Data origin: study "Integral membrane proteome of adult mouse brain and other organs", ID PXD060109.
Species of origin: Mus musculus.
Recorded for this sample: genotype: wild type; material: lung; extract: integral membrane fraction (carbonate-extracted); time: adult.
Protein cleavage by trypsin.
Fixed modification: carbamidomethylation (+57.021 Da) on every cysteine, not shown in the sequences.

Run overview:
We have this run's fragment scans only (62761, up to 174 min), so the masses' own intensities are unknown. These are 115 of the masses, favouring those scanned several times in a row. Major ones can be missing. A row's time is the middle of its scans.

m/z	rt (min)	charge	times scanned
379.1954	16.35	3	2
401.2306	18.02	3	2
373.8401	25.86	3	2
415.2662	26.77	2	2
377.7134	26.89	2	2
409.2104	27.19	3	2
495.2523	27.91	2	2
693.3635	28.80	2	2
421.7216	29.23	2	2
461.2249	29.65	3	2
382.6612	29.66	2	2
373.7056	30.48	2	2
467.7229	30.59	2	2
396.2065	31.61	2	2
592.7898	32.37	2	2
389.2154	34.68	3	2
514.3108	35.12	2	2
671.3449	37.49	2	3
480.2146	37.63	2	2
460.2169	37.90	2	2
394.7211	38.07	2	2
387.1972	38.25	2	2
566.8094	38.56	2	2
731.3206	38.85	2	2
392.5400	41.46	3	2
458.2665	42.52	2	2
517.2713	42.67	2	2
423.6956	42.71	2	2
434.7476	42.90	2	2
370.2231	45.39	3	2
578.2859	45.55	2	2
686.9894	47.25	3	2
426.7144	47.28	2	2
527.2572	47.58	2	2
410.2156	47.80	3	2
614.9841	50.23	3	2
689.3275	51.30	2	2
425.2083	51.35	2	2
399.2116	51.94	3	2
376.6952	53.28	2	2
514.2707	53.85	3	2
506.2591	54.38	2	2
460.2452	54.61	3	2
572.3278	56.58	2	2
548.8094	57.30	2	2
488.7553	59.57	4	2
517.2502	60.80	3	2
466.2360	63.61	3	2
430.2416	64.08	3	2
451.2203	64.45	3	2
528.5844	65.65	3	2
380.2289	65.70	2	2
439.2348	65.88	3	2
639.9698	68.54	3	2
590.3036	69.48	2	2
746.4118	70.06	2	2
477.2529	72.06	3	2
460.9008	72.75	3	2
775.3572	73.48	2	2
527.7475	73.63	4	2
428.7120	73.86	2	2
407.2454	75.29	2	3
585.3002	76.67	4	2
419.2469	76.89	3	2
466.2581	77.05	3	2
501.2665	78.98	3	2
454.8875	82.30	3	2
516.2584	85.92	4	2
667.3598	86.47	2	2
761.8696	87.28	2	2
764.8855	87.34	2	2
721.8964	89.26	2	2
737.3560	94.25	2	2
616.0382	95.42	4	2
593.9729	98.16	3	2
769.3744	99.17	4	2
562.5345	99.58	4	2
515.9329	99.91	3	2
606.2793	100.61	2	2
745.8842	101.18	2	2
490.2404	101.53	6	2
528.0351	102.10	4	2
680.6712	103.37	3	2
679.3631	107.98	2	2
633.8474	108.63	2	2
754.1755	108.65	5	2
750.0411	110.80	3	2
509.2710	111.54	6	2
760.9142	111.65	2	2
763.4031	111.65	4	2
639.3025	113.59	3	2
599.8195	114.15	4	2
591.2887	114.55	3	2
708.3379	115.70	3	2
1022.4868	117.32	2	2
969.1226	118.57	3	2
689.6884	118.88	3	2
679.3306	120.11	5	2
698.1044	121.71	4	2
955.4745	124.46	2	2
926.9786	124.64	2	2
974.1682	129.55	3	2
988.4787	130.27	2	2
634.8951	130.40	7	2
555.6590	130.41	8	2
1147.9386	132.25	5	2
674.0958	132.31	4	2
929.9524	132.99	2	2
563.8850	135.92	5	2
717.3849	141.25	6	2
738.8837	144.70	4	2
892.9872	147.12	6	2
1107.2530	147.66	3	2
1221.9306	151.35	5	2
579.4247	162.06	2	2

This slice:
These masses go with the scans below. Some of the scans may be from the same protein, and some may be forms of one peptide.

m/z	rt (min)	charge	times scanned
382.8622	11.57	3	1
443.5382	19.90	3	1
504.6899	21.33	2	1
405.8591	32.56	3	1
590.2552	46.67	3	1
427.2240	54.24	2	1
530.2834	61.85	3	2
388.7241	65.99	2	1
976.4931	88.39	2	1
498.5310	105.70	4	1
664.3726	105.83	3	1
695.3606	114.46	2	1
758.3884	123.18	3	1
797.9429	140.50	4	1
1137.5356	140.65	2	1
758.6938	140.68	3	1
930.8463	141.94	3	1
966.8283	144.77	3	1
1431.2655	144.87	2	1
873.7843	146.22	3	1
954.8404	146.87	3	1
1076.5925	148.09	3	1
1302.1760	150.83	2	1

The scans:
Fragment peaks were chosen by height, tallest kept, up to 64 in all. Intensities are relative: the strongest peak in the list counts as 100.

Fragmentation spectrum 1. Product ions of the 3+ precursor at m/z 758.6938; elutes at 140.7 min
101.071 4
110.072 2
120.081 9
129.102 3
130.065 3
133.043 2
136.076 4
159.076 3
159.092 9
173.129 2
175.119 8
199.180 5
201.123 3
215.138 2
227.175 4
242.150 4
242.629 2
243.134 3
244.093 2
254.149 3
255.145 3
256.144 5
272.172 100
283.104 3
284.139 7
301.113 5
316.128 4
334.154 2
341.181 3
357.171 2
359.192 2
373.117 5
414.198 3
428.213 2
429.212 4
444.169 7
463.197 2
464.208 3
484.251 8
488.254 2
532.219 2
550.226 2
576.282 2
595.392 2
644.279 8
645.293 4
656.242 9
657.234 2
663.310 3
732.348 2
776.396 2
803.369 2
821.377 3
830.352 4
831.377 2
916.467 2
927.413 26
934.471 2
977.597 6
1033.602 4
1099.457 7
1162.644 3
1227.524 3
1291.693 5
Candidates: {"ASLSFWELLQGDPWCPDPR": "high, 99%"}
Source protein: Platelet glycoprotein V (Gp5, O08742)
Peaks accounted for: imm(Q) = 101.071; imm(F) = 120.081; imm(C(cam)) = 133.043; b2 = 159.076; imm(W) = 159.092; int(SL-CO) = 173.129; y1 = 175.119; int(LL-CO) = 199.180; int(SL) = 201.123; int(EL-CO) = 215.138; int(LL) = 227.175; int(LQ) = 242.150; y4^2+ = 242.629; int(EL) = 243.134; b3-H2O = 254.149; y2-NH3 = 255.145; int(PW-CO) = 256.144; y2 = 272.172; int(PW) = 284.139; int(QGD) = 301.113; int(WE) = 316.128; int(FW) = 334.154; b4-H2O = 341.181; b4 = 359.192; int(CPD) = 373.117; int(LQGD) = 414.198; int(WEL) = 429.212; int(PWC) = 444.169; int(FWE) = 463.197; y7^2+ = 464.208; y4 = 484.251; b5-H2O = 488.254; y9^2+ = 550.226; int(FWEL) = 576.282; y5 = 644.279; b7-H2O = 803.369; b7 = 821.377; y6 = 830.352; b8-H2O = 916.467; y7 = 927.413; b8 = 934.471; y9 = 1099.457; y10 = 1227.524

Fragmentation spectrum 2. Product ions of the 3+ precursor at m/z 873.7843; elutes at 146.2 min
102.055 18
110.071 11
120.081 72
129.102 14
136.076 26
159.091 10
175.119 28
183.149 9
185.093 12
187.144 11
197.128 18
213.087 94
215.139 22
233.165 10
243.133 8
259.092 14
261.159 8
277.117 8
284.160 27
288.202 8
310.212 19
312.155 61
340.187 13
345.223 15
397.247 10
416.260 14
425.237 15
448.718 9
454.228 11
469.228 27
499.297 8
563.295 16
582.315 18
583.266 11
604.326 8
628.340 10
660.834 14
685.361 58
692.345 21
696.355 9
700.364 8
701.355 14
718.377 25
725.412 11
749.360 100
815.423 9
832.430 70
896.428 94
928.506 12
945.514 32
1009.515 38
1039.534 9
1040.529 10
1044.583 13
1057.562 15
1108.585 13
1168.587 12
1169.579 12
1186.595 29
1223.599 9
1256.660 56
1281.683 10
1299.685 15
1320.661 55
Candidates: {"LTLFENPLEELPDVLFGEM[Oxidation]AGLR": "high, 99%"}
Source protein: Platelet glycoprotein V (Gp5, O08742)
Peaks accounted for: imm(E) = 102.055; imm(F) = 120.081; y1 = 175.119; int(PD-CO) = 185.093; a2 = 187.144; b2-H2O = 197.128; int(PD) = 213.087; b2 = 215.139; int(LF-CO) = 233.165; int(LE) = 243.133; int(EE) = 259.092; int(LF) = 261.159; int(FE) = 277.117; y2 = 288.202; b3-H2O = 310.212; int(PDV) = 312.155; int(PLE) = 340.187; y3 = 345.223; y4 = 416.260; int(LPDV) = 425.237; y8^2+ = 448.718; int(ENPL) = 454.228; int(PLEE) = 469.228; y5-CH4SO = 499.297; y5 = 563.295; int(PLEEL) = 582.315; b5 = 604.326; y6-CH4SO = 628.340; y12^2+ = 660.834; y7-CH4SO = 685.361; y6 = 692.345; b6-H2O = 700.364; b6-NH3 = 701.355; b6 = 718.377; y7 = 749.360; b7 = 815.423; y8-CH4SO = 832.430; y8 = 896.428; b8 = 928.506; y9-CH4SO = 945.514; y9 = 1009.515; b9-H2O = 1039.534; b9-NH3 = 1040.529; y10-CH4SO = 1044.583; b9 = 1057.562; y10 = 1108.585; b10-H2O = 1168.587; b10-NH3 = 1169.579; b10 = 1186.595; y11 = 1223.599; y12-CH4SO = 1256.660; b11-H2O = 1281.683; b11 = 1299.685; y12 = 1320.661

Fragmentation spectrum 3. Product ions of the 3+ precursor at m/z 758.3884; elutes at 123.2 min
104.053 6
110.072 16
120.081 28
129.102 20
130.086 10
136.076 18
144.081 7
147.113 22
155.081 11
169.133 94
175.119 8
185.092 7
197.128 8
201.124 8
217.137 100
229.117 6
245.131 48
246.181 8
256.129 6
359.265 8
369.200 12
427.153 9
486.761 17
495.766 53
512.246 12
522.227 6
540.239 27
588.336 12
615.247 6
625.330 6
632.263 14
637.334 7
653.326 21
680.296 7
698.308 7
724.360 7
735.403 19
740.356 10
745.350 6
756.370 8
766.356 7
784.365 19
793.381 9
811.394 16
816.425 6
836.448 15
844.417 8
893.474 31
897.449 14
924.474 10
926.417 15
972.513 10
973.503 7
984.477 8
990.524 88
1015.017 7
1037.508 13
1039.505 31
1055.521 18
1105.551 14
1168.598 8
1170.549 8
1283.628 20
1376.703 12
Candidates: {"LMLSDSHISAIDPGTFNDLVK": "high, 99%"}
Source protein: a variant or close relative of Platelet glycoprotein V (Gp5, O08742)
Peaks accounted for: imm(M) = 104.053; imm(H) = 110.072; imm(F) = 120.081; y1-H2O = 129.102; y1-NH3 = 130.086; y1 = 147.113; int(PG) = 155.081; int(LS) = 201.124; a2 = 217.137; int(ID) = 229.117; b2 = 245.131; y2 = 246.181; int(PGT) = 256.129; y3 = 359.265; int(SDSH) = 427.153; y9-H2O^2+ = 486.761; y9^2+ = 495.766; y5 = 588.336; int(PGTFND) = 632.263; y6 = 735.403; a7 = 756.370; b7-H2O = 766.356; b7 = 784.365; y7 = 836.448; y8 = 893.474; b8 = 897.449; y9-H2O = 972.513; y9-NH3 = 973.503; b9 = 984.477; y9 = 990.524; y19^2+ = 1015.017; b10-H2O = 1037.508; b10 = 1055.521; y10 = 1105.551; b11 = 1168.598; b12 = 1283.628; y13 = 1376.703

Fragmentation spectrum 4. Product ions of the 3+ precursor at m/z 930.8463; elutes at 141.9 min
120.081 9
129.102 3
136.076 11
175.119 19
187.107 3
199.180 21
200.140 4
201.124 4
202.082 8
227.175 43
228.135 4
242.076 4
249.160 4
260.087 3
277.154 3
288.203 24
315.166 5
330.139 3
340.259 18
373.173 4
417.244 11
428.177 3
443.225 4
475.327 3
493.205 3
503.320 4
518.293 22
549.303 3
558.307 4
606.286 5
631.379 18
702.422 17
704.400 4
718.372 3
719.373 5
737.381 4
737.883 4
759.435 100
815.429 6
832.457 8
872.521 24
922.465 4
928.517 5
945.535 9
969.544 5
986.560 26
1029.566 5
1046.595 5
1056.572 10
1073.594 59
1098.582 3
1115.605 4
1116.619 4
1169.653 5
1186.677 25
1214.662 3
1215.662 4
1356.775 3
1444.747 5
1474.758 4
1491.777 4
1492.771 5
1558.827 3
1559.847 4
Candidates: {"LLLYSNQLTSVDSGLLSNLGALTELR": "high, 99%"}
Source protein: Platelet glycoprotein V (Gp5, O08742)
Peaks accounted for: imm(Y) = 136.076; y1 = 175.119; int(SV) = 187.107; a2 = 199.180; int(NL-CO) = 200.140; int(LS) = 201.124; int(SN) = 202.082; b2 = 227.175; int(NL) = 228.135; int(DSG-H2O) = 242.076; int(LY-CO) = 249.160; int(DSG) = 260.087; int(LY) = 277.154; y2 = 288.203; int(LSN) = 315.166; int(SNQ) = 330.139; b3 = 340.259; int(DSGL) = 373.173; y3 = 417.244; int(SNQL) = 443.225; a4 = 475.327; int(YSNQ) = 493.205; b4 = 503.320; y4 = 518.293; y5 = 631.379; y6 = 702.422; b6 = 704.400; y7 = 759.435; b7-NH3 = 815.429; b7 = 832.457; y8 = 872.521; b8-NH3 = 928.517; b8 = 945.535; y9-NH3 = 969.544; y9 = 986.560; b9-NH3 = 1029.566; b9 = 1046.595; y10-NH3 = 1056.572; y10 = 1073.594; b10-H2O = 1115.605; y11-NH3 = 1169.653; y11 = 1186.677; b11-H2O = 1214.662; b11-NH3 = 1215.662; y13 = 1356.775; b14-NH3 = 1474.758; b14 = 1491.777; b14 M+1 = 1492.771; y15 = 1558.827

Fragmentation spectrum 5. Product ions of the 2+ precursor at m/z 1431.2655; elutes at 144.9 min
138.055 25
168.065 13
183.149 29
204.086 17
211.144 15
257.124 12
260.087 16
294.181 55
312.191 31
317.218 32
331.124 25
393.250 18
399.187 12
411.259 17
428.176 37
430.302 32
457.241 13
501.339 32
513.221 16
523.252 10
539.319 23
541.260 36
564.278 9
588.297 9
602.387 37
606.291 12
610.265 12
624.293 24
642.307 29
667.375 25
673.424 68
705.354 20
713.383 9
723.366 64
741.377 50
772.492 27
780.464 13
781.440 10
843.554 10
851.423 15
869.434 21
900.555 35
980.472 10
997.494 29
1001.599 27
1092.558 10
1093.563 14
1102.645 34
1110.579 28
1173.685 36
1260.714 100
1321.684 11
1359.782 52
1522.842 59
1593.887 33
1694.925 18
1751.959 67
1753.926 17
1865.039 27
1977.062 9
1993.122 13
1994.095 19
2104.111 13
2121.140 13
Candidates: {"SGDAPITVQQLGTAYVSATTGAVATALGLK": "high, 99%"}
Source protein: Sideroflexin-3 (Sfxn3, Q91V61)
Peaks accounted for: int(PI-CO) = 183.149; int(PI) = 211.144; int(QQ) = 257.124; b3 = 260.087; int(PIT-H2O) = 294.181; int(PIT) = 312.191; y3 = 317.218; b4 = 331.124; int(PITV) = 411.259; b5 = 428.176; y4 = 430.302; int(TVQQ) = 457.241; y5 = 501.339; b6-H2O = 523.252; int(PITVQ) = 539.319; b6 = 541.260; y6 = 602.387; b7-H2O = 624.293; b7 = 642.307; int(PITVQQ) = 667.375; y7 = 673.424; a8 = 713.383; b8-H2O = 723.366; b8 = 741.377; y8 = 772.492; b9-H2O = 851.423; b9 = 869.434; y10 = 900.555; b10-NH3 = 980.472; b10 = 997.494; y11 = 1001.599; b11-H2O = 1092.558; y12 = 1102.645; b11 = 1110.579; y13 = 1173.685; y14 = 1260.714; b14-H2O = 1321.684; y15 = 1359.782; y16 = 1522.842; y17 = 1593.887; y18 = 1694.925; y19 = 1751.959; y20 = 1865.039; y22-NH3 = 2104.111; y22 = 2121.140

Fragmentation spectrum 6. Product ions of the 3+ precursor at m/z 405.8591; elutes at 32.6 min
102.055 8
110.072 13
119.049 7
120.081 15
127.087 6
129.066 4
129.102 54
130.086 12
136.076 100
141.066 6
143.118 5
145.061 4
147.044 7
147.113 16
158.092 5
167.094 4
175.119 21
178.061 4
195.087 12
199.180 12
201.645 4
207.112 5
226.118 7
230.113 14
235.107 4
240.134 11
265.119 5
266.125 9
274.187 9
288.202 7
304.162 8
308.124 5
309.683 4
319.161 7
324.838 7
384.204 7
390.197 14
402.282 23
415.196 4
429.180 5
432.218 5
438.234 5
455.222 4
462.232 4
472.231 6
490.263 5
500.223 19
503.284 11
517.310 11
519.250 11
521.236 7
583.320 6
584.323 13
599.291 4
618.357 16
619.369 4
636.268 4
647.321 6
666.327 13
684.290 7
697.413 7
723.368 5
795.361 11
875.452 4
Candidates: {"YEKEFSQER": "high, 99%"}
Source protein: Palmitoyltransferase ZDHHC20 (Zdhhc20, Q5Y5T1)
Peaks accounted for: imm(E) = 102.055; imm(F) = 120.081; imm(Y) = 136.076; y1-NH3 = 158.092; y1 = 175.119; a2 = 265.119; y2 = 304.162; y3-NH3 = 415.196; y3 = 432.218; y7^2+ = 462.232; y4 = 519.250; b8^2+ = 521.236; y5 = 666.327; y6 = 795.361
Looks chimeric with: GHAYAVTDVRK (3+), giving y1 = 147.113; b2 = 195.087; b3 = 266.125; y3 = 402.282; b5 = 500.223; y4 = 517.310; b6 = 599.291; y5 = 618.357

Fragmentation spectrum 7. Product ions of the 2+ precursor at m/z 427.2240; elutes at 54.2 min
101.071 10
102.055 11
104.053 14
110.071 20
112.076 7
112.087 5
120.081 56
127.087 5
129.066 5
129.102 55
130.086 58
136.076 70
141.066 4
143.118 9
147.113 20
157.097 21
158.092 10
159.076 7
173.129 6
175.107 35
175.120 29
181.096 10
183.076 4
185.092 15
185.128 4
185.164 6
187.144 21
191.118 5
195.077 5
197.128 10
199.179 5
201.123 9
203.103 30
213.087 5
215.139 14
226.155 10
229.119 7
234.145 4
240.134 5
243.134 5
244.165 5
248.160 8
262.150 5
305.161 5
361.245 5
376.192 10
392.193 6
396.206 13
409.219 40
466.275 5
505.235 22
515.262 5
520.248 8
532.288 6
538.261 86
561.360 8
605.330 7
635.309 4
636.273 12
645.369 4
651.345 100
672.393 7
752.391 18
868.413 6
Candidates: {"TTIESFR": "fairly high, 95%"}
Source protein: Palmitoyltransferase ZDHHC20 (Zdhhc20, Q5Y5T1) (or a close relative)
Peaks accounted for: imm(E) = 102.055; imm(R-NH3) = 112.087; imm(F) = 120.081; y1-NH3 = 158.092; a2 = 175.107; y1 = 175.120; b2-H2O = 185.092; int(TI-CO) = 187.144; int(TI-H2O) = 197.128; b2 = 203.103; int(TI) = 215.139; int(IE) = 243.134; y2-NH3 = 305.161; y3-NH3 = 392.193; y3 = 409.219; y4-H2O = 520.248; y4 = 538.261; y5 = 651.345; y6 = 752.391
Looks chimeric with: KQFQLMENSR (3+), giving y2 = 262.150; y3 = 376.192; y4 = 505.235; b4 = 532.288; y5 = 636.273; b5 = 645.369

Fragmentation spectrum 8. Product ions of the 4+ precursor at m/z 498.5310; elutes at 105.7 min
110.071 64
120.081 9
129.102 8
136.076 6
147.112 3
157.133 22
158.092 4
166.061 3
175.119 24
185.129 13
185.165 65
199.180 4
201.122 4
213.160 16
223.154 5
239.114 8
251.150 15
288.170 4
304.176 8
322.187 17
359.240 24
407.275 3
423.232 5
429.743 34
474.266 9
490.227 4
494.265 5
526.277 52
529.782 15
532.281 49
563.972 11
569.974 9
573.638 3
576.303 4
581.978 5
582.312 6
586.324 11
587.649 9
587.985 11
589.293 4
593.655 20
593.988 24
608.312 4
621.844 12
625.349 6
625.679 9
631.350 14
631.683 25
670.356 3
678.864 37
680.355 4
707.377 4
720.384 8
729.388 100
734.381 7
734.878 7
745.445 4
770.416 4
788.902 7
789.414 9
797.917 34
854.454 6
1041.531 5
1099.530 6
Candidates: {"VLALHTNALAELRDDALR": "high, 99%"}
Source protein: a variant or close relative of Platelet glycoprotein V (Gp5, O08742)
Peaks accounted for: imm(H) = 110.071; int(LA-CO) = 157.133; y1-NH3 = 158.092; y1 = 175.119; int(LA) = 185.129; a2 = 185.165; b2 = 213.160; int(LH-CO) = 223.154; int(HT) = 239.114; int(LH) = 251.150; int(ALH) = 322.187; y3 = 359.240; int(ALHT) = 423.232; y7^2+ = 429.743; y4 = 474.266; y8^2+ = 494.265; y9^2+ = 529.782; y14^3+ = 532.281; y15^3+ = 569.974; y10^2+ = 586.324; y5 = 589.293; y16^3+ = 593.655; y16^3+ M+1 = 593.988; y11^2+ = 621.844; y17^3+ = 631.350; y17^3+ M+1 = 631.683; y12-NH3^2+ = 670.356; y12^2+ = 678.864; y13-H2O^2+ = 720.384; y13^2+ = 729.388; y14^2+ = 797.917; y15^2+ = 854.454; y9-NH3 = 1041.531

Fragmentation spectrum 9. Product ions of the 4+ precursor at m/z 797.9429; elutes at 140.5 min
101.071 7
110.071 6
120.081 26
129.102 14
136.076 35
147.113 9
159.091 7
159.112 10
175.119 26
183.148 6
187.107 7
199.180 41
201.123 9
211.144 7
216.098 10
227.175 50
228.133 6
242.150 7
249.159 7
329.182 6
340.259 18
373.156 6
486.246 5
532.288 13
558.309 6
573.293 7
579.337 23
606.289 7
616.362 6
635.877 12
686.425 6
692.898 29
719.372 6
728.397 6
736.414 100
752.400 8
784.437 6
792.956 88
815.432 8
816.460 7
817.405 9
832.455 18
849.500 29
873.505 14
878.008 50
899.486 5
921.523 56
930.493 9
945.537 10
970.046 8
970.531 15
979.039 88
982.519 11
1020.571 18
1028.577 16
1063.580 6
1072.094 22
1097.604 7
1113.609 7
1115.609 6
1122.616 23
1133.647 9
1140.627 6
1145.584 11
Against scan 4, this peptide measures about 398.23 Da heavier. The peaks in common include that scan's b2, b3, b7, b8 and y1. Moved by the same mass: scan 4's y2 to 686.425 (y5 here).
Candidates: {"LLLYSNQLTSVDSGLLSNLGALTELRLER": "high, 99%"}
Source protein: Platelet glycoprotein V (Gp5, O08742)
Peaks accounted for: imm(Q) = 101.071; imm(Y) = 136.076; int(SV-CO) = 159.112; y1 = 175.119; int(SV) = 187.107; a2 = 199.180; int(LS) = 201.123; b2 = 227.175; int(NL) = 228.133; int(QL) = 242.150; b3 = 340.259; y10^2+ = 579.337; y11^2+ = 635.877; y5 = 686.425; y12^2+ = 692.898; y13^2+ = 736.414; y14-NH3^2+ = 784.437; y14^2+ = 792.956; b7-NH3 = 815.432; b7 = 832.455; y15^2+ = 849.500; y16^2+ = 878.008; y7-NH3 = 899.486; y17^2+ = 921.523; b8 = 945.537; y18-NH3^2+ = 970.531; y18^2+ = 979.039; y19^2+ = 1028.577; y20-NH3^2+ = 1063.580; y20^2+ = 1072.094; y21-H2O^2+ = 1113.609; b10-H2O = 1115.609; y21^2+ = 1122.616; y10-NH3 = 1140.627

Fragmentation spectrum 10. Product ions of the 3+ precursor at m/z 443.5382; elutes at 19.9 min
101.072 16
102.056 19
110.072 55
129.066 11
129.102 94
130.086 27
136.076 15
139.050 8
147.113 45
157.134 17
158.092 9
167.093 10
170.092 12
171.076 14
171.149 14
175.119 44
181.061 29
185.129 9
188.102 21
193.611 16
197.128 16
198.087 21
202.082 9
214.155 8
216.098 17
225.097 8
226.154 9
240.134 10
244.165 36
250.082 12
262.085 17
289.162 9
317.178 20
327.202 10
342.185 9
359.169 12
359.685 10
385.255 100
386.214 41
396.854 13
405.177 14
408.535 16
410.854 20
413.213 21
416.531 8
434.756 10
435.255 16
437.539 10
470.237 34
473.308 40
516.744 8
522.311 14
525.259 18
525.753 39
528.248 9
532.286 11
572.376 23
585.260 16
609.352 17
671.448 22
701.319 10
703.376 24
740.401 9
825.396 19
Candidates: {"NM[Oxidation]QNSESHPLR": "high, 99%"}
Source protein: Receptor-type tyrosine-protein phosphatase eta (Ptprj, Q64455)
Peaks accounted for: imm(Q) = 101.072; imm(E) = 102.056; imm(H) = 110.072; y1-NH3 = 158.092; y1 = 175.119; b2-CH4SO = 198.087; b2 = 262.085; y3 = 385.255; y7^2+ = 413.213; prec-H2O^3+ = 437.539; y8^2+ = 470.237; y4 = 522.311; y9-H2O^2+ = 525.259; y9-NH3^2+ = 525.753; y5 = 609.352

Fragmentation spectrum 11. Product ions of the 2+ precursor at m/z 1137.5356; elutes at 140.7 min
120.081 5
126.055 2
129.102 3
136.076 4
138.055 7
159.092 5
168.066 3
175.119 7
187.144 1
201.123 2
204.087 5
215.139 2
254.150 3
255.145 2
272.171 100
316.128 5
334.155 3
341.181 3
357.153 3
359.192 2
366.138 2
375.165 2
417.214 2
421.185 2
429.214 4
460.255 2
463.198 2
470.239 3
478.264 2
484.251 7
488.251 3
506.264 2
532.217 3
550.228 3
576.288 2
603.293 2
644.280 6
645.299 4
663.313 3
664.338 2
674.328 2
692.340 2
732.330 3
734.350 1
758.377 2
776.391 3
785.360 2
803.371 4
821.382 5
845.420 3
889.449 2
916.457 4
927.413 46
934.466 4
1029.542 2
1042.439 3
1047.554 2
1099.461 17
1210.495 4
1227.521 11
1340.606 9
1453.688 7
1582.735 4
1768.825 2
The same neutral mass as scan 1, in a different charge state and at about the same time. The peaks in common include that scan's b8, y1, y2, y4, y5, y7, y9 and y10.
Candidates: {"ASLSFWELLQGDPWCPDPR": "high, 99%"}
Source protein: Platelet glycoprotein V (Gp5, O08742)
Peaks accounted for: imm(F) = 120.081; imm(W) = 159.092; y1 = 175.119; int(SL) = 201.123; b3-H2O = 254.150; y2-NH3 = 255.145; y2 = 272.171; int(WE) = 316.128; int(FW) = 334.155; b4-H2O = 341.181; b4 = 359.192; int(SFW) = 421.185; int(WEL) = 429.214; int(FWE) = 463.198; a5 = 478.264; y4 = 484.251; b5-H2O = 488.251; b5 = 506.264; int(SFWE) = 550.228; y5 = 644.280; b6-H2O = 674.328; b6 = 692.340; b7-H2O = 803.371; b7 = 821.382; b8-H2O = 916.457; y7 = 927.413; b8 = 934.466; b9-H2O = 1029.542; y8 = 1042.439; b9 = 1047.554; y9 = 1099.461; y10-NH3 = 1210.495; y10 = 1227.521; y11 = 1340.606; y12 = 1453.688; y13 = 1582.735; y14 = 1768.825

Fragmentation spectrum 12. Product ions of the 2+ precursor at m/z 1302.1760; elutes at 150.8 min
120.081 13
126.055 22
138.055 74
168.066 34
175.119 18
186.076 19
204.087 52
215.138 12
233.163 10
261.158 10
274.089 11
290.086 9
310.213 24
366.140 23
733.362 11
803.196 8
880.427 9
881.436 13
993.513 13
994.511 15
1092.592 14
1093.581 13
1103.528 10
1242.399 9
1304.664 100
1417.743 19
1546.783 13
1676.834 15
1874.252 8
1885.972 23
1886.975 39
Against scan 2, this peptide measures about 15.99 Da lighter. Shared peaks include that scan's b2 and y1. Moved by the same mass: that scan's y7 to 733.362, y8 to 880.427, y9 to 993.513, y10 to 1092.592, y12 to 1304.664.
Candidates: {"LTLFENPLEELPDVLFGEMAGLR": "fairly high, 90%"}
Source protein: Platelet glycoprotein V (Gp5, O08742)
Peaks accounted for: imm(F) = 120.081; y1 = 175.119; b2 = 215.138; int(LF-CO) = 233.163; int(LF) = 261.158; b3-H2O = 310.213; y7 = 733.362; y8 = 880.427; y9 = 993.513; y9 M+1 = 994.511; y10 = 1092.592; y12 = 1304.664; y13 = 1417.743; y14 = 1546.783; y17 = 1885.972; y17 M+1 = 1886.975

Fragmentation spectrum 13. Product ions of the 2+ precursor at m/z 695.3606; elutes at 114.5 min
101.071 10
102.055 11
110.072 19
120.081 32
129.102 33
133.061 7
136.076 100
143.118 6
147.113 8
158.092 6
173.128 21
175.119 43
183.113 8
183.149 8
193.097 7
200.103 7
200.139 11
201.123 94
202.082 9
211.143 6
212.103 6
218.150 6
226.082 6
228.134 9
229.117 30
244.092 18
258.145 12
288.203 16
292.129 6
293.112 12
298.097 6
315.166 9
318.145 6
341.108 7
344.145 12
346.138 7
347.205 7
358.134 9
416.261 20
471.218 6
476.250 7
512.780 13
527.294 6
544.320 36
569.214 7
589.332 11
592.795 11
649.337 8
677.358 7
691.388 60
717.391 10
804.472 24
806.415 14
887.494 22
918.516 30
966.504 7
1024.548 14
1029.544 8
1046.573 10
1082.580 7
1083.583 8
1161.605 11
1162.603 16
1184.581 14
Candidates: {"DLDQNLFQQLR": "high, 99%"}
Source protein: Platelet glycoprotein V (Gp5, O08742)
Peaks accounted for: imm(Q) = 101.071; imm(F) = 120.081; y1-NH3 = 158.092; y1 = 175.119; int(NL-CO) = 200.139; a2 = 201.123; int(NL) = 228.134; b2 = 229.117; int(DQ) = 244.092; y2 = 288.203; b3 = 344.145; int(DQN) = 358.134; y3 = 416.261; int(LDQN) = 471.218; y4-NH3 = 527.294; y4 = 544.320; b5-NH3 = 569.214; y5 = 691.388; y6 = 804.472; y7 = 918.516; y8-NH3 = 1029.544; y8 = 1046.573; y9 = 1161.605; y9 M+1 = 1162.603

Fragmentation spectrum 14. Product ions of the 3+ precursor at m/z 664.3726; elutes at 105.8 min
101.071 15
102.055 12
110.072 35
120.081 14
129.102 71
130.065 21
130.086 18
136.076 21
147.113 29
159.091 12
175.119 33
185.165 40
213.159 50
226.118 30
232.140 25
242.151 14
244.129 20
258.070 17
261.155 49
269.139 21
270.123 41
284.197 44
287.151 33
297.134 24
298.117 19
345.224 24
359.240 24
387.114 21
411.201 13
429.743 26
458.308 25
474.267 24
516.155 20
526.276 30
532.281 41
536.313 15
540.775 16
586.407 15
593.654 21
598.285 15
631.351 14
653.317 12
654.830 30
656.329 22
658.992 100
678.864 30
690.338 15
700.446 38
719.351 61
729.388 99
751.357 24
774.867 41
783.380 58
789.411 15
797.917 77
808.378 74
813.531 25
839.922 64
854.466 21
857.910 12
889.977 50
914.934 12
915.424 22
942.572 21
Same neutral mass as scan 8, in a different charge state and at about the same time. Recurring here: scan 8's y4, y7^2+, y12^2+, y13^2+, y14^2+, y15^2+, y16^3+ and y17^3+.
Candidates: {"VLALHTNALAELRDDALR": "high, 99%"}
Source protein: a variant or close relative of Platelet glycoprotein V (Gp5, O08742)
Peaks accounted for: imm(E) = 102.055; imm(H) = 110.072; y1 = 175.119; a2 = 185.165; b2 = 213.159; b3 = 284.197; y3 = 359.240; y7^2+ = 429.743; y4 = 474.267; y16^3+ = 593.654; y17^3+ = 631.351; y12^2+ = 678.864; y13^2+ = 729.388; y14-NH3^2+ = 789.411; y14^2+ = 797.917; y15^2+ = 854.466; y16^2+ = 889.977

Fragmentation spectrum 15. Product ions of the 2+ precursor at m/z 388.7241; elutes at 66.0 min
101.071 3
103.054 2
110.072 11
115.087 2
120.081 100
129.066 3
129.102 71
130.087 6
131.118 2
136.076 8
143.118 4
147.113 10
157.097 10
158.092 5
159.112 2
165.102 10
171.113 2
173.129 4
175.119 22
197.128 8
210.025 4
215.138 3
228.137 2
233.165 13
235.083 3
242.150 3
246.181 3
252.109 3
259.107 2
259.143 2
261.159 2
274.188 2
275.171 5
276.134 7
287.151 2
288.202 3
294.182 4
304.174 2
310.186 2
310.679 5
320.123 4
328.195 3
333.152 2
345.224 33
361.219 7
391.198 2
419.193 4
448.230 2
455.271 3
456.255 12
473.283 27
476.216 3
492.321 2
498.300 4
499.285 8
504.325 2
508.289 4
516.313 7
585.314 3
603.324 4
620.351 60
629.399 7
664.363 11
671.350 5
Candidates: {"GVFQGLR": "fairly high, 95%"}
Source protein: Platelet glycoprotein V (Gp5, O08742)
Peaks accounted for: imm(Q) = 101.071; imm(F) = 120.081; a2 = 129.102; int(GL-CO) = 143.118; b2 = 157.097; y1-NH3 = 158.092; int(GL) = 171.113; y1 = 175.119; int(FQ) = 276.134; y2 = 288.202; y5^2+ = 310.679; y3-NH3 = 328.195; int(FQG) = 333.152; y3 = 345.224; y4-H2O = 455.271; y4-NH3 = 456.255; y4 = 473.283; y5-NH3 = 603.324; y5 = 620.351

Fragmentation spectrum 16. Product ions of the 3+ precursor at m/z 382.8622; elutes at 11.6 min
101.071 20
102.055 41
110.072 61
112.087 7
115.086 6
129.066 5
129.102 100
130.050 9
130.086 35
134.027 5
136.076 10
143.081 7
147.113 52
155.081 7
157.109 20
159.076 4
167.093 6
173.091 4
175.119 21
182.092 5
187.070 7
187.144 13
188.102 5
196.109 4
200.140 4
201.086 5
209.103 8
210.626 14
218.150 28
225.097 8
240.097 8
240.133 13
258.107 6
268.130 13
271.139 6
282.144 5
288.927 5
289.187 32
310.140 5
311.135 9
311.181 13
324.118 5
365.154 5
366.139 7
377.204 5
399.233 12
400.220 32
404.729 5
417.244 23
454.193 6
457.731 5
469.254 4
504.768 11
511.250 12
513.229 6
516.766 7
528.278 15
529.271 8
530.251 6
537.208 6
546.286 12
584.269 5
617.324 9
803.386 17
Candidates: {"NTKGEAEQAAK": "high, 99%"}
Source protein: Interleukin-1 receptor accessory protein (Il1rap, Q61730)
Peaks accounted for: imm(Q) = 101.071; imm(E) = 102.055; y1-H2O = 129.102; y1-NH3 = 130.086; y1 = 147.113; a2 = 188.102; y2-H2O = 200.140; y2 = 218.150; int(GEA-H2O) = 240.097; int(GEA) = 258.107; int(QAA) = 271.139; y3 = 289.187; y4-H2O = 399.233; y4-NH3 = 400.220; y4 = 417.244; y9-NH3^2+ = 457.731; b5-NH3 = 513.229; y10^2+ = 516.766; y5-H2O = 528.278; b5 = 530.251; y5 = 546.286; b6-NH3 = 584.269; y6 = 617.324; y8 = 803.386

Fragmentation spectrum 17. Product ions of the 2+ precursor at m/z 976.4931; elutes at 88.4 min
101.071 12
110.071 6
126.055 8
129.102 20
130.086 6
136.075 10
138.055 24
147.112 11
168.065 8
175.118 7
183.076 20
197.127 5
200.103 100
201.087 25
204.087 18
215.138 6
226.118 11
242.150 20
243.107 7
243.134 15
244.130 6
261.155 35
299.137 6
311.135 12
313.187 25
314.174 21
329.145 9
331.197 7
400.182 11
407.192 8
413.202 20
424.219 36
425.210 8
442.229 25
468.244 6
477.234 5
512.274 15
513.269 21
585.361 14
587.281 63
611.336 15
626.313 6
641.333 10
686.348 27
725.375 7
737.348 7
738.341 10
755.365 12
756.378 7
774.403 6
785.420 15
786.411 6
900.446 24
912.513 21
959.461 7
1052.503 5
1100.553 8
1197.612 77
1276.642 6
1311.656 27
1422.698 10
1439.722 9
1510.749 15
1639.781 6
Candidates: {"AQIQ[Deamidated]AQNPSIDVVYYNK": "high, 98%"}
Source protein: Sideroflexin-3 (Sfxn3, Q91V61)
Peaks accounted for: imm(Q) = 101.071; y1-H2O = 129.102; y1-NH3 = 130.086; imm(Y) = 136.075; y1 = 147.112; b2-NH3 = 183.076; b2 = 200.103; int(Q[Deamidated]A) = 201.087; int(IQ[Deamidated]-CO) = 215.138; int(QI) = 242.150; int(QN) = 243.107; int(IQ[Deamidated]) = 243.134; y2-NH3 = 244.130; y2 = 261.155; int(NPS) = 299.137; b3 = 313.187; int(Q[Deamidated]AQ) = 329.145; y3-NH3 = 407.192; int(PSID) = 413.202; y3 = 424.219; b4 = 442.229; int(DVVY) = 477.234; int(PSIDV) = 512.274; b5 = 513.269; y4 = 587.281; int(PSIDVV) = 611.336; y5 = 686.348; b7-H2O = 737.348; b7-NH3 = 738.341; b7 = 755.365; y6 = 785.420; y7 = 900.446; y9 = 1100.553; y10 = 1197.612; y11 = 1311.656; y12-NH3 = 1422.698; y12 = 1439.722; y13 = 1510.749; y14 = 1639.781

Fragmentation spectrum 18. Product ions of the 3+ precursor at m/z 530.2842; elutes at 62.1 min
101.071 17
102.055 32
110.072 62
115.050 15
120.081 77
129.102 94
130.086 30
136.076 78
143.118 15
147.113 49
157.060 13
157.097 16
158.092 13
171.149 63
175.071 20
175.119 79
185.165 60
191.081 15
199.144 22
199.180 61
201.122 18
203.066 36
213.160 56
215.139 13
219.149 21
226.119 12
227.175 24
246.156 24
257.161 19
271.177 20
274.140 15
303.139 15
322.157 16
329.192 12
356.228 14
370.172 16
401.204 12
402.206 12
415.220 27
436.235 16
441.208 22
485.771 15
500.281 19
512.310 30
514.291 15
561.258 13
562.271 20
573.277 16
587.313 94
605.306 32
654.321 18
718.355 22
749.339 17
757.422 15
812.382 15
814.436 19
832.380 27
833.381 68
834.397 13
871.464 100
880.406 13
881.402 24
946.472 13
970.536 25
Candidates: unassigned

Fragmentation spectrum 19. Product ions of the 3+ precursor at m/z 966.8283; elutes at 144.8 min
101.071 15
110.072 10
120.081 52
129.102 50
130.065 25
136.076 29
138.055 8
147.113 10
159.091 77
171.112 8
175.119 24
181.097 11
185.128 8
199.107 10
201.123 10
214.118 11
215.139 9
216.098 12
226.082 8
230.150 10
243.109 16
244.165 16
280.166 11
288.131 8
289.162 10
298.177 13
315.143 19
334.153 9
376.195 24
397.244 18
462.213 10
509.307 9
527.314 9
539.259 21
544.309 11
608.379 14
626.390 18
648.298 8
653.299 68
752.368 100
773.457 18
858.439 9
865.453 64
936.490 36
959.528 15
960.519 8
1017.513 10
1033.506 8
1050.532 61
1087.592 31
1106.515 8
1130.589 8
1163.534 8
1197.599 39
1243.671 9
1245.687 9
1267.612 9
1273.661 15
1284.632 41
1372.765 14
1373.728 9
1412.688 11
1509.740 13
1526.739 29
Candidates: {"KTPTVVFWQWVNQSFNAIVNYSNR": "high, 99%"}
Source protein: Sideroflexin-3 (Sfxn3, Q91V61)
Peaks accounted for: imm(Q) = 101.071; imm(F) = 120.081; imm(Y) = 136.076; imm(W) = 159.091; int(TP-CO) = 171.112; y1 = 175.119; int(TP-H2O) = 181.097; int(AI) = 185.128; int(TP) = 199.107; int(TV) = 201.123; int(VN) = 214.118; int(QS) = 216.098; b2 = 230.150; int(NQ) = 243.109; int(PTV-H2O) = 280.166; y2 = 289.162; int(PTV) = 298.177; int(WQ) = 315.143; int(FW) = 334.153; y3 = 376.195; int(PTVV) = 397.244; int(FWQ) = 462.213; b5-H2O = 509.307; b5 = 527.314; y4 = 539.259; int(PTVVF) = 544.309; b6-H2O = 608.379; b6 = 626.390; y5 = 653.299; y6 = 752.368; b7 = 773.457; y7 = 865.453; y8 = 936.490; b8 = 959.528; b17^2+ = 1017.513; y9-NH3 = 1033.506; y9 = 1050.532; b9 = 1087.592; y10 = 1197.599; y11-NH3 = 1267.612; b10 = 1273.661; y11 = 1284.632; y12 = 1412.688; y13 = 1526.739

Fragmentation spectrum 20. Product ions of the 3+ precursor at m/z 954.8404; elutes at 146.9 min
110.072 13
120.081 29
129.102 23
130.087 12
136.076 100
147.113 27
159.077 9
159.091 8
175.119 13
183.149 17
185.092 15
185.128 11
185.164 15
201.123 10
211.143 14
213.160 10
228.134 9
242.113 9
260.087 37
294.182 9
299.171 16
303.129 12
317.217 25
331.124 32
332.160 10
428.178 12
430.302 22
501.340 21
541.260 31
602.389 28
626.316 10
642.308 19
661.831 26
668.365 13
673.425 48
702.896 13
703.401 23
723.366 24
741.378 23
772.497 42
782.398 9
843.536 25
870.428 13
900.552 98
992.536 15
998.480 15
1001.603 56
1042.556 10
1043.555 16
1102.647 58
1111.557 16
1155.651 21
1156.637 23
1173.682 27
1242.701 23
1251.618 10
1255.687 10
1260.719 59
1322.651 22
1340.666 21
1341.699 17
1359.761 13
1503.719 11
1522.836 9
Relative to scan 5, the neutral mass is about 0.98 Da heavier. Shared peaks include scan 5's y7, y8, y10, y11, y12, y13, y14 and y16. Moved by the same mass: scan 5's b9 to 870.428, b10 to 998.480, b11 to 1111.557.
Candidates: {"SGDAPITVQ[Deamidated]QLGTAYVSATTGAVATALGLK": "fairly high, 85%", "SGDAPITVQQ[Deamidated]LGTAYVSATTGAVATALGLK": "very low, 15%"}
Localization is not certain.
Source protein: Sideroflexin-3 (Sfxn3, Q91V61)
Peaks accounted for (best match): y1-H2O = 129.102; y1-NH3 = 130.087; imm(Y) = 136.076; y1 = 147.113; int(GT) = 159.077; int(PI-CO) = 183.149; int(AL) = 185.128; int(TV) = 201.123; int(PI) = 211.143; int(GAV) = 228.134; b3 = 260.087; int(QLG) = 299.171; a4 = 303.129; y3 = 317.217; b4 = 331.124; b5 = 428.178; y4 = 430.302; y5 = 501.340; b6 = 541.260; y6 = 602.389; b7 = 642.308; int(PITVQ[Deamidated]Q) = 668.365; y7 = 673.425; b8-H2O = 723.366; b8 = 741.378; y8 = 772.497; y9 = 843.536; b9 = 870.428; y10 = 900.552; b10 = 998.480; y11 = 1001.603; y12 = 1102.647; b11 = 1111.557; y13 = 1173.682; y14-H2O = 1242.701; b13-H2O = 1251.618; y14 = 1260.719; b14-H2O = 1322.651; b14 = 1340.666; b15 = 1503.719; y16 = 1522.836

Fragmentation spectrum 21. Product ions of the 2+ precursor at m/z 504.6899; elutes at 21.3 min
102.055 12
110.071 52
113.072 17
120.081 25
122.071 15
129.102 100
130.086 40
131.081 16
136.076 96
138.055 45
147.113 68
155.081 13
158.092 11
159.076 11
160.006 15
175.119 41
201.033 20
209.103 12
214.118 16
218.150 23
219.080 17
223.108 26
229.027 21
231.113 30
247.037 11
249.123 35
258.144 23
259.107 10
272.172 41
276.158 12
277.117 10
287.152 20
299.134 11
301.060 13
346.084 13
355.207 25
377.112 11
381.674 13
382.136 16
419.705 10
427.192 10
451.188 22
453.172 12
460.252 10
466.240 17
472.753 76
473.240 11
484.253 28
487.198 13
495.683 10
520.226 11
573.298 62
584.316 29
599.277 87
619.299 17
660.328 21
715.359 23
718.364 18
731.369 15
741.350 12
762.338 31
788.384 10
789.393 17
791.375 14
Candidates: not identified

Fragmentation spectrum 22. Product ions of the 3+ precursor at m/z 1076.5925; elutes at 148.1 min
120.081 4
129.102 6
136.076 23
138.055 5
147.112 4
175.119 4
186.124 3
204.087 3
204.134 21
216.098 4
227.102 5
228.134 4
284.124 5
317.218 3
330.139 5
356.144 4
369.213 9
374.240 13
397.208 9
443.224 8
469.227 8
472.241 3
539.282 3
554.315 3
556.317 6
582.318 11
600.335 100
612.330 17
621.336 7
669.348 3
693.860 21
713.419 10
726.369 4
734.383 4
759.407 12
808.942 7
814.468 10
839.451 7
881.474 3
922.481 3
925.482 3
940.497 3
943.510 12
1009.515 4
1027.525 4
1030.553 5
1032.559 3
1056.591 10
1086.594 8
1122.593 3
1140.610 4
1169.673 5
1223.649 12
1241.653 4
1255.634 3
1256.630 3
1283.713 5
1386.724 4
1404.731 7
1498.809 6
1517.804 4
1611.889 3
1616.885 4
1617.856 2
Candidates: {"LPEEISGLTSLTYLVISQNLLETIPEGIGK": "high, 98%"}
Source protein: Leucine-rich repeat-containing protein 1 (Lrrc1, Q80VQ1)
Peaks accounted for: y1-H2O = 129.102; imm(Y) = 136.076; y1 = 147.112; y2-H2O = 186.124; y2 = 204.134; int(SQ) = 216.098; int(PE) = 227.102; int(NL) = 228.134; int(PEG) = 284.124; y3 = 317.218; int(SQN) = 330.139; int(PEE) = 356.144; y4 = 374.240; int(IPEG) = 397.208; int(ISQN) = 443.224; b4 = 469.227; a5 = 554.315; b5 = 582.318; y6 = 600.335; b6 = 669.348; y7 = 713.419; b7 = 726.369; y8 = 814.468; b8 = 839.451; b9-H2O = 922.481; b9 = 940.497; y9 = 943.510; b10-H2O = 1009.515; b10 = 1027.525; y10 = 1056.591; b11-H2O = 1122.593; b11 = 1140.610; y11 = 1169.673; b12-H2O = 1223.649; b12 = 1241.653; y12 = 1283.713; b13-H2O = 1386.724; b13 = 1404.731; y14 = 1498.809; b14 = 1517.804; y15 = 1611.889; b15 = 1616.885

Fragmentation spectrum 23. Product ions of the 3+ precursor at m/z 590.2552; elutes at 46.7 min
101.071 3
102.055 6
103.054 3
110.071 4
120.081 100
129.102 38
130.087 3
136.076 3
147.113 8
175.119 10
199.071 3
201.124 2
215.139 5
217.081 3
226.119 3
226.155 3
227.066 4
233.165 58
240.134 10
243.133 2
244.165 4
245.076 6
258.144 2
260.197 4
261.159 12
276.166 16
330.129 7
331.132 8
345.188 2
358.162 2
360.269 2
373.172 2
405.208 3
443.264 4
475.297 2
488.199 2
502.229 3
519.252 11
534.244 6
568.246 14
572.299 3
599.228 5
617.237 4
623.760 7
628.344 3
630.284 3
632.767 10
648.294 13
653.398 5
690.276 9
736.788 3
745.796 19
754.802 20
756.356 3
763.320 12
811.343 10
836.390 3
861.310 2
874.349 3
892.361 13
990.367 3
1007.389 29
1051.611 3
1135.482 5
Candidates: {"FLEDEKDEDENETR": "high, 99%"}
Source protein: Leucine-rich repeat-containing protein 1 (Lrrc1, Q80VQ1)
Peaks accounted for: imm(E) = 102.055; imm(F) = 120.081; y1 = 175.119; int(LE-CO) = 215.139; int(ED-CO) = 217.081; int(ED-H2O) = 227.066; a2 = 233.165; int(EK-H2O) = 240.134; int(LE) = 243.133; int(ED) = 245.076; int(EK) = 258.144; b2 = 261.159; y2 = 276.166; int(LED) = 358.162; b6-NH3^2+ = 373.172; y3 = 405.208; int(DEKD) = 488.199; y4-NH3 = 502.229; y4 = 519.252; y9^2+ = 568.246; b10-NH3^2+ = 617.237; y10-H2O^2+ = 623.760; y5-H2O = 630.284; y10^2+ = 632.767; y5 = 648.294; y11^2+ = 690.276; y12-H2O^2+ = 745.796; y12^2+ = 754.802; y6 = 763.320; y13^2+ = 811.343; y7-H2O = 874.349; y7 = 892.361; y8-NH3 = 990.367; y8 = 1007.389; y9 = 1135.482

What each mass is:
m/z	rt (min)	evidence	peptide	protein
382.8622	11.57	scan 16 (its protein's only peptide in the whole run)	NTKGEAEQAAK	Il1rap (rests on one peptide)
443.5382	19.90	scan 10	NM[Oxidation]QNSESHPLR	Ptprj
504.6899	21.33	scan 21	unknown	-
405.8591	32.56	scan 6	YEKEFSQER	Zdhhc20
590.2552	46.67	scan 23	FLEDEKDEDENETR	Lrrc1
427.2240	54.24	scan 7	TTIESFR	Zdhhc20 (or a close relative)
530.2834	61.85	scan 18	unknown	-
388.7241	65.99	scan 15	GVFQGLR	Gp5
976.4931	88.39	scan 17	AQIQ[Deamidated]AQNPSIDVVYYNK	Sfxn3
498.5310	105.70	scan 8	VLALHTNALAELRDDALR	a variant or close relative of Gp5
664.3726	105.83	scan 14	VLALHTNALAELRDDALR	a variant or close relative of Gp5
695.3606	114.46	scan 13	DLDQNLFQQLR	Gp5
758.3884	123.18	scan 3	LMLSDSHISAIDPGTFNDLVK	a variant or close relative of Gp5
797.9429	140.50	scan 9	LLLYSNQLTSVDSGLLSNLGALTELRLER	Gp5
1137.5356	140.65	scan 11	ASLSFWELLQGDPWCPDPR	Gp5
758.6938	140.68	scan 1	ASLSFWELLQGDPWCPDPR	Gp5
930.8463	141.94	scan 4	LLLYSNQLTSVDSGLLSNLGALTELR	Gp5
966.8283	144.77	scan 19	KTPTVVFWQWVNQSFNAIVNYSNR	Sfxn3
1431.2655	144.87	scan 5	SGDAPITVQQLGTAYVSATTGAVATALGLK	Sfxn3
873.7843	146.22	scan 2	LTLFENPLEELPDVLFGEM[Oxidation]AGLR	Gp5
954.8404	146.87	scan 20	SGDAPITVQ[Deamidated]QLGTAYVSATTGAVATALGLK (site uncertain)	Sfxn3
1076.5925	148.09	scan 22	LPEEISGLTSLTYLVISQNLLETIPEGIGK	Lrrc1
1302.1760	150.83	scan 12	LTLFENPLEELPDVLFGEMAGLR	Gp5

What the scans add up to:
- Scans 1, 2, 3, 4, 8, 9, 11, 12, 13, 14 and 15: 8 peptides of Platelet glycoprotein V (Gp5, O08742) or of its close relatives.
- Scans 5, 17, 19 and 20: 3 peptides of Sideroflexin-3 (Sfxn3, Q91V61). These scans cover residues 112-165 and 303-319 of its 321 residues.
- Scans 6 and 7: 2 peptides of Palmitoyltransferase ZDHHC20 (Zdhhc20, Q5Y5T1). These scans cover residues 94-102 and 255-261 of its 380 residues. 1 of the peptides could also come from a close relative.
- Scans 22 and 23: 2 peptides of Leucine-rich repeat-containing protein 1 (Lrrc1, Q80VQ1). These scans cover residues 235-264 and 460-473 of its 524 residues.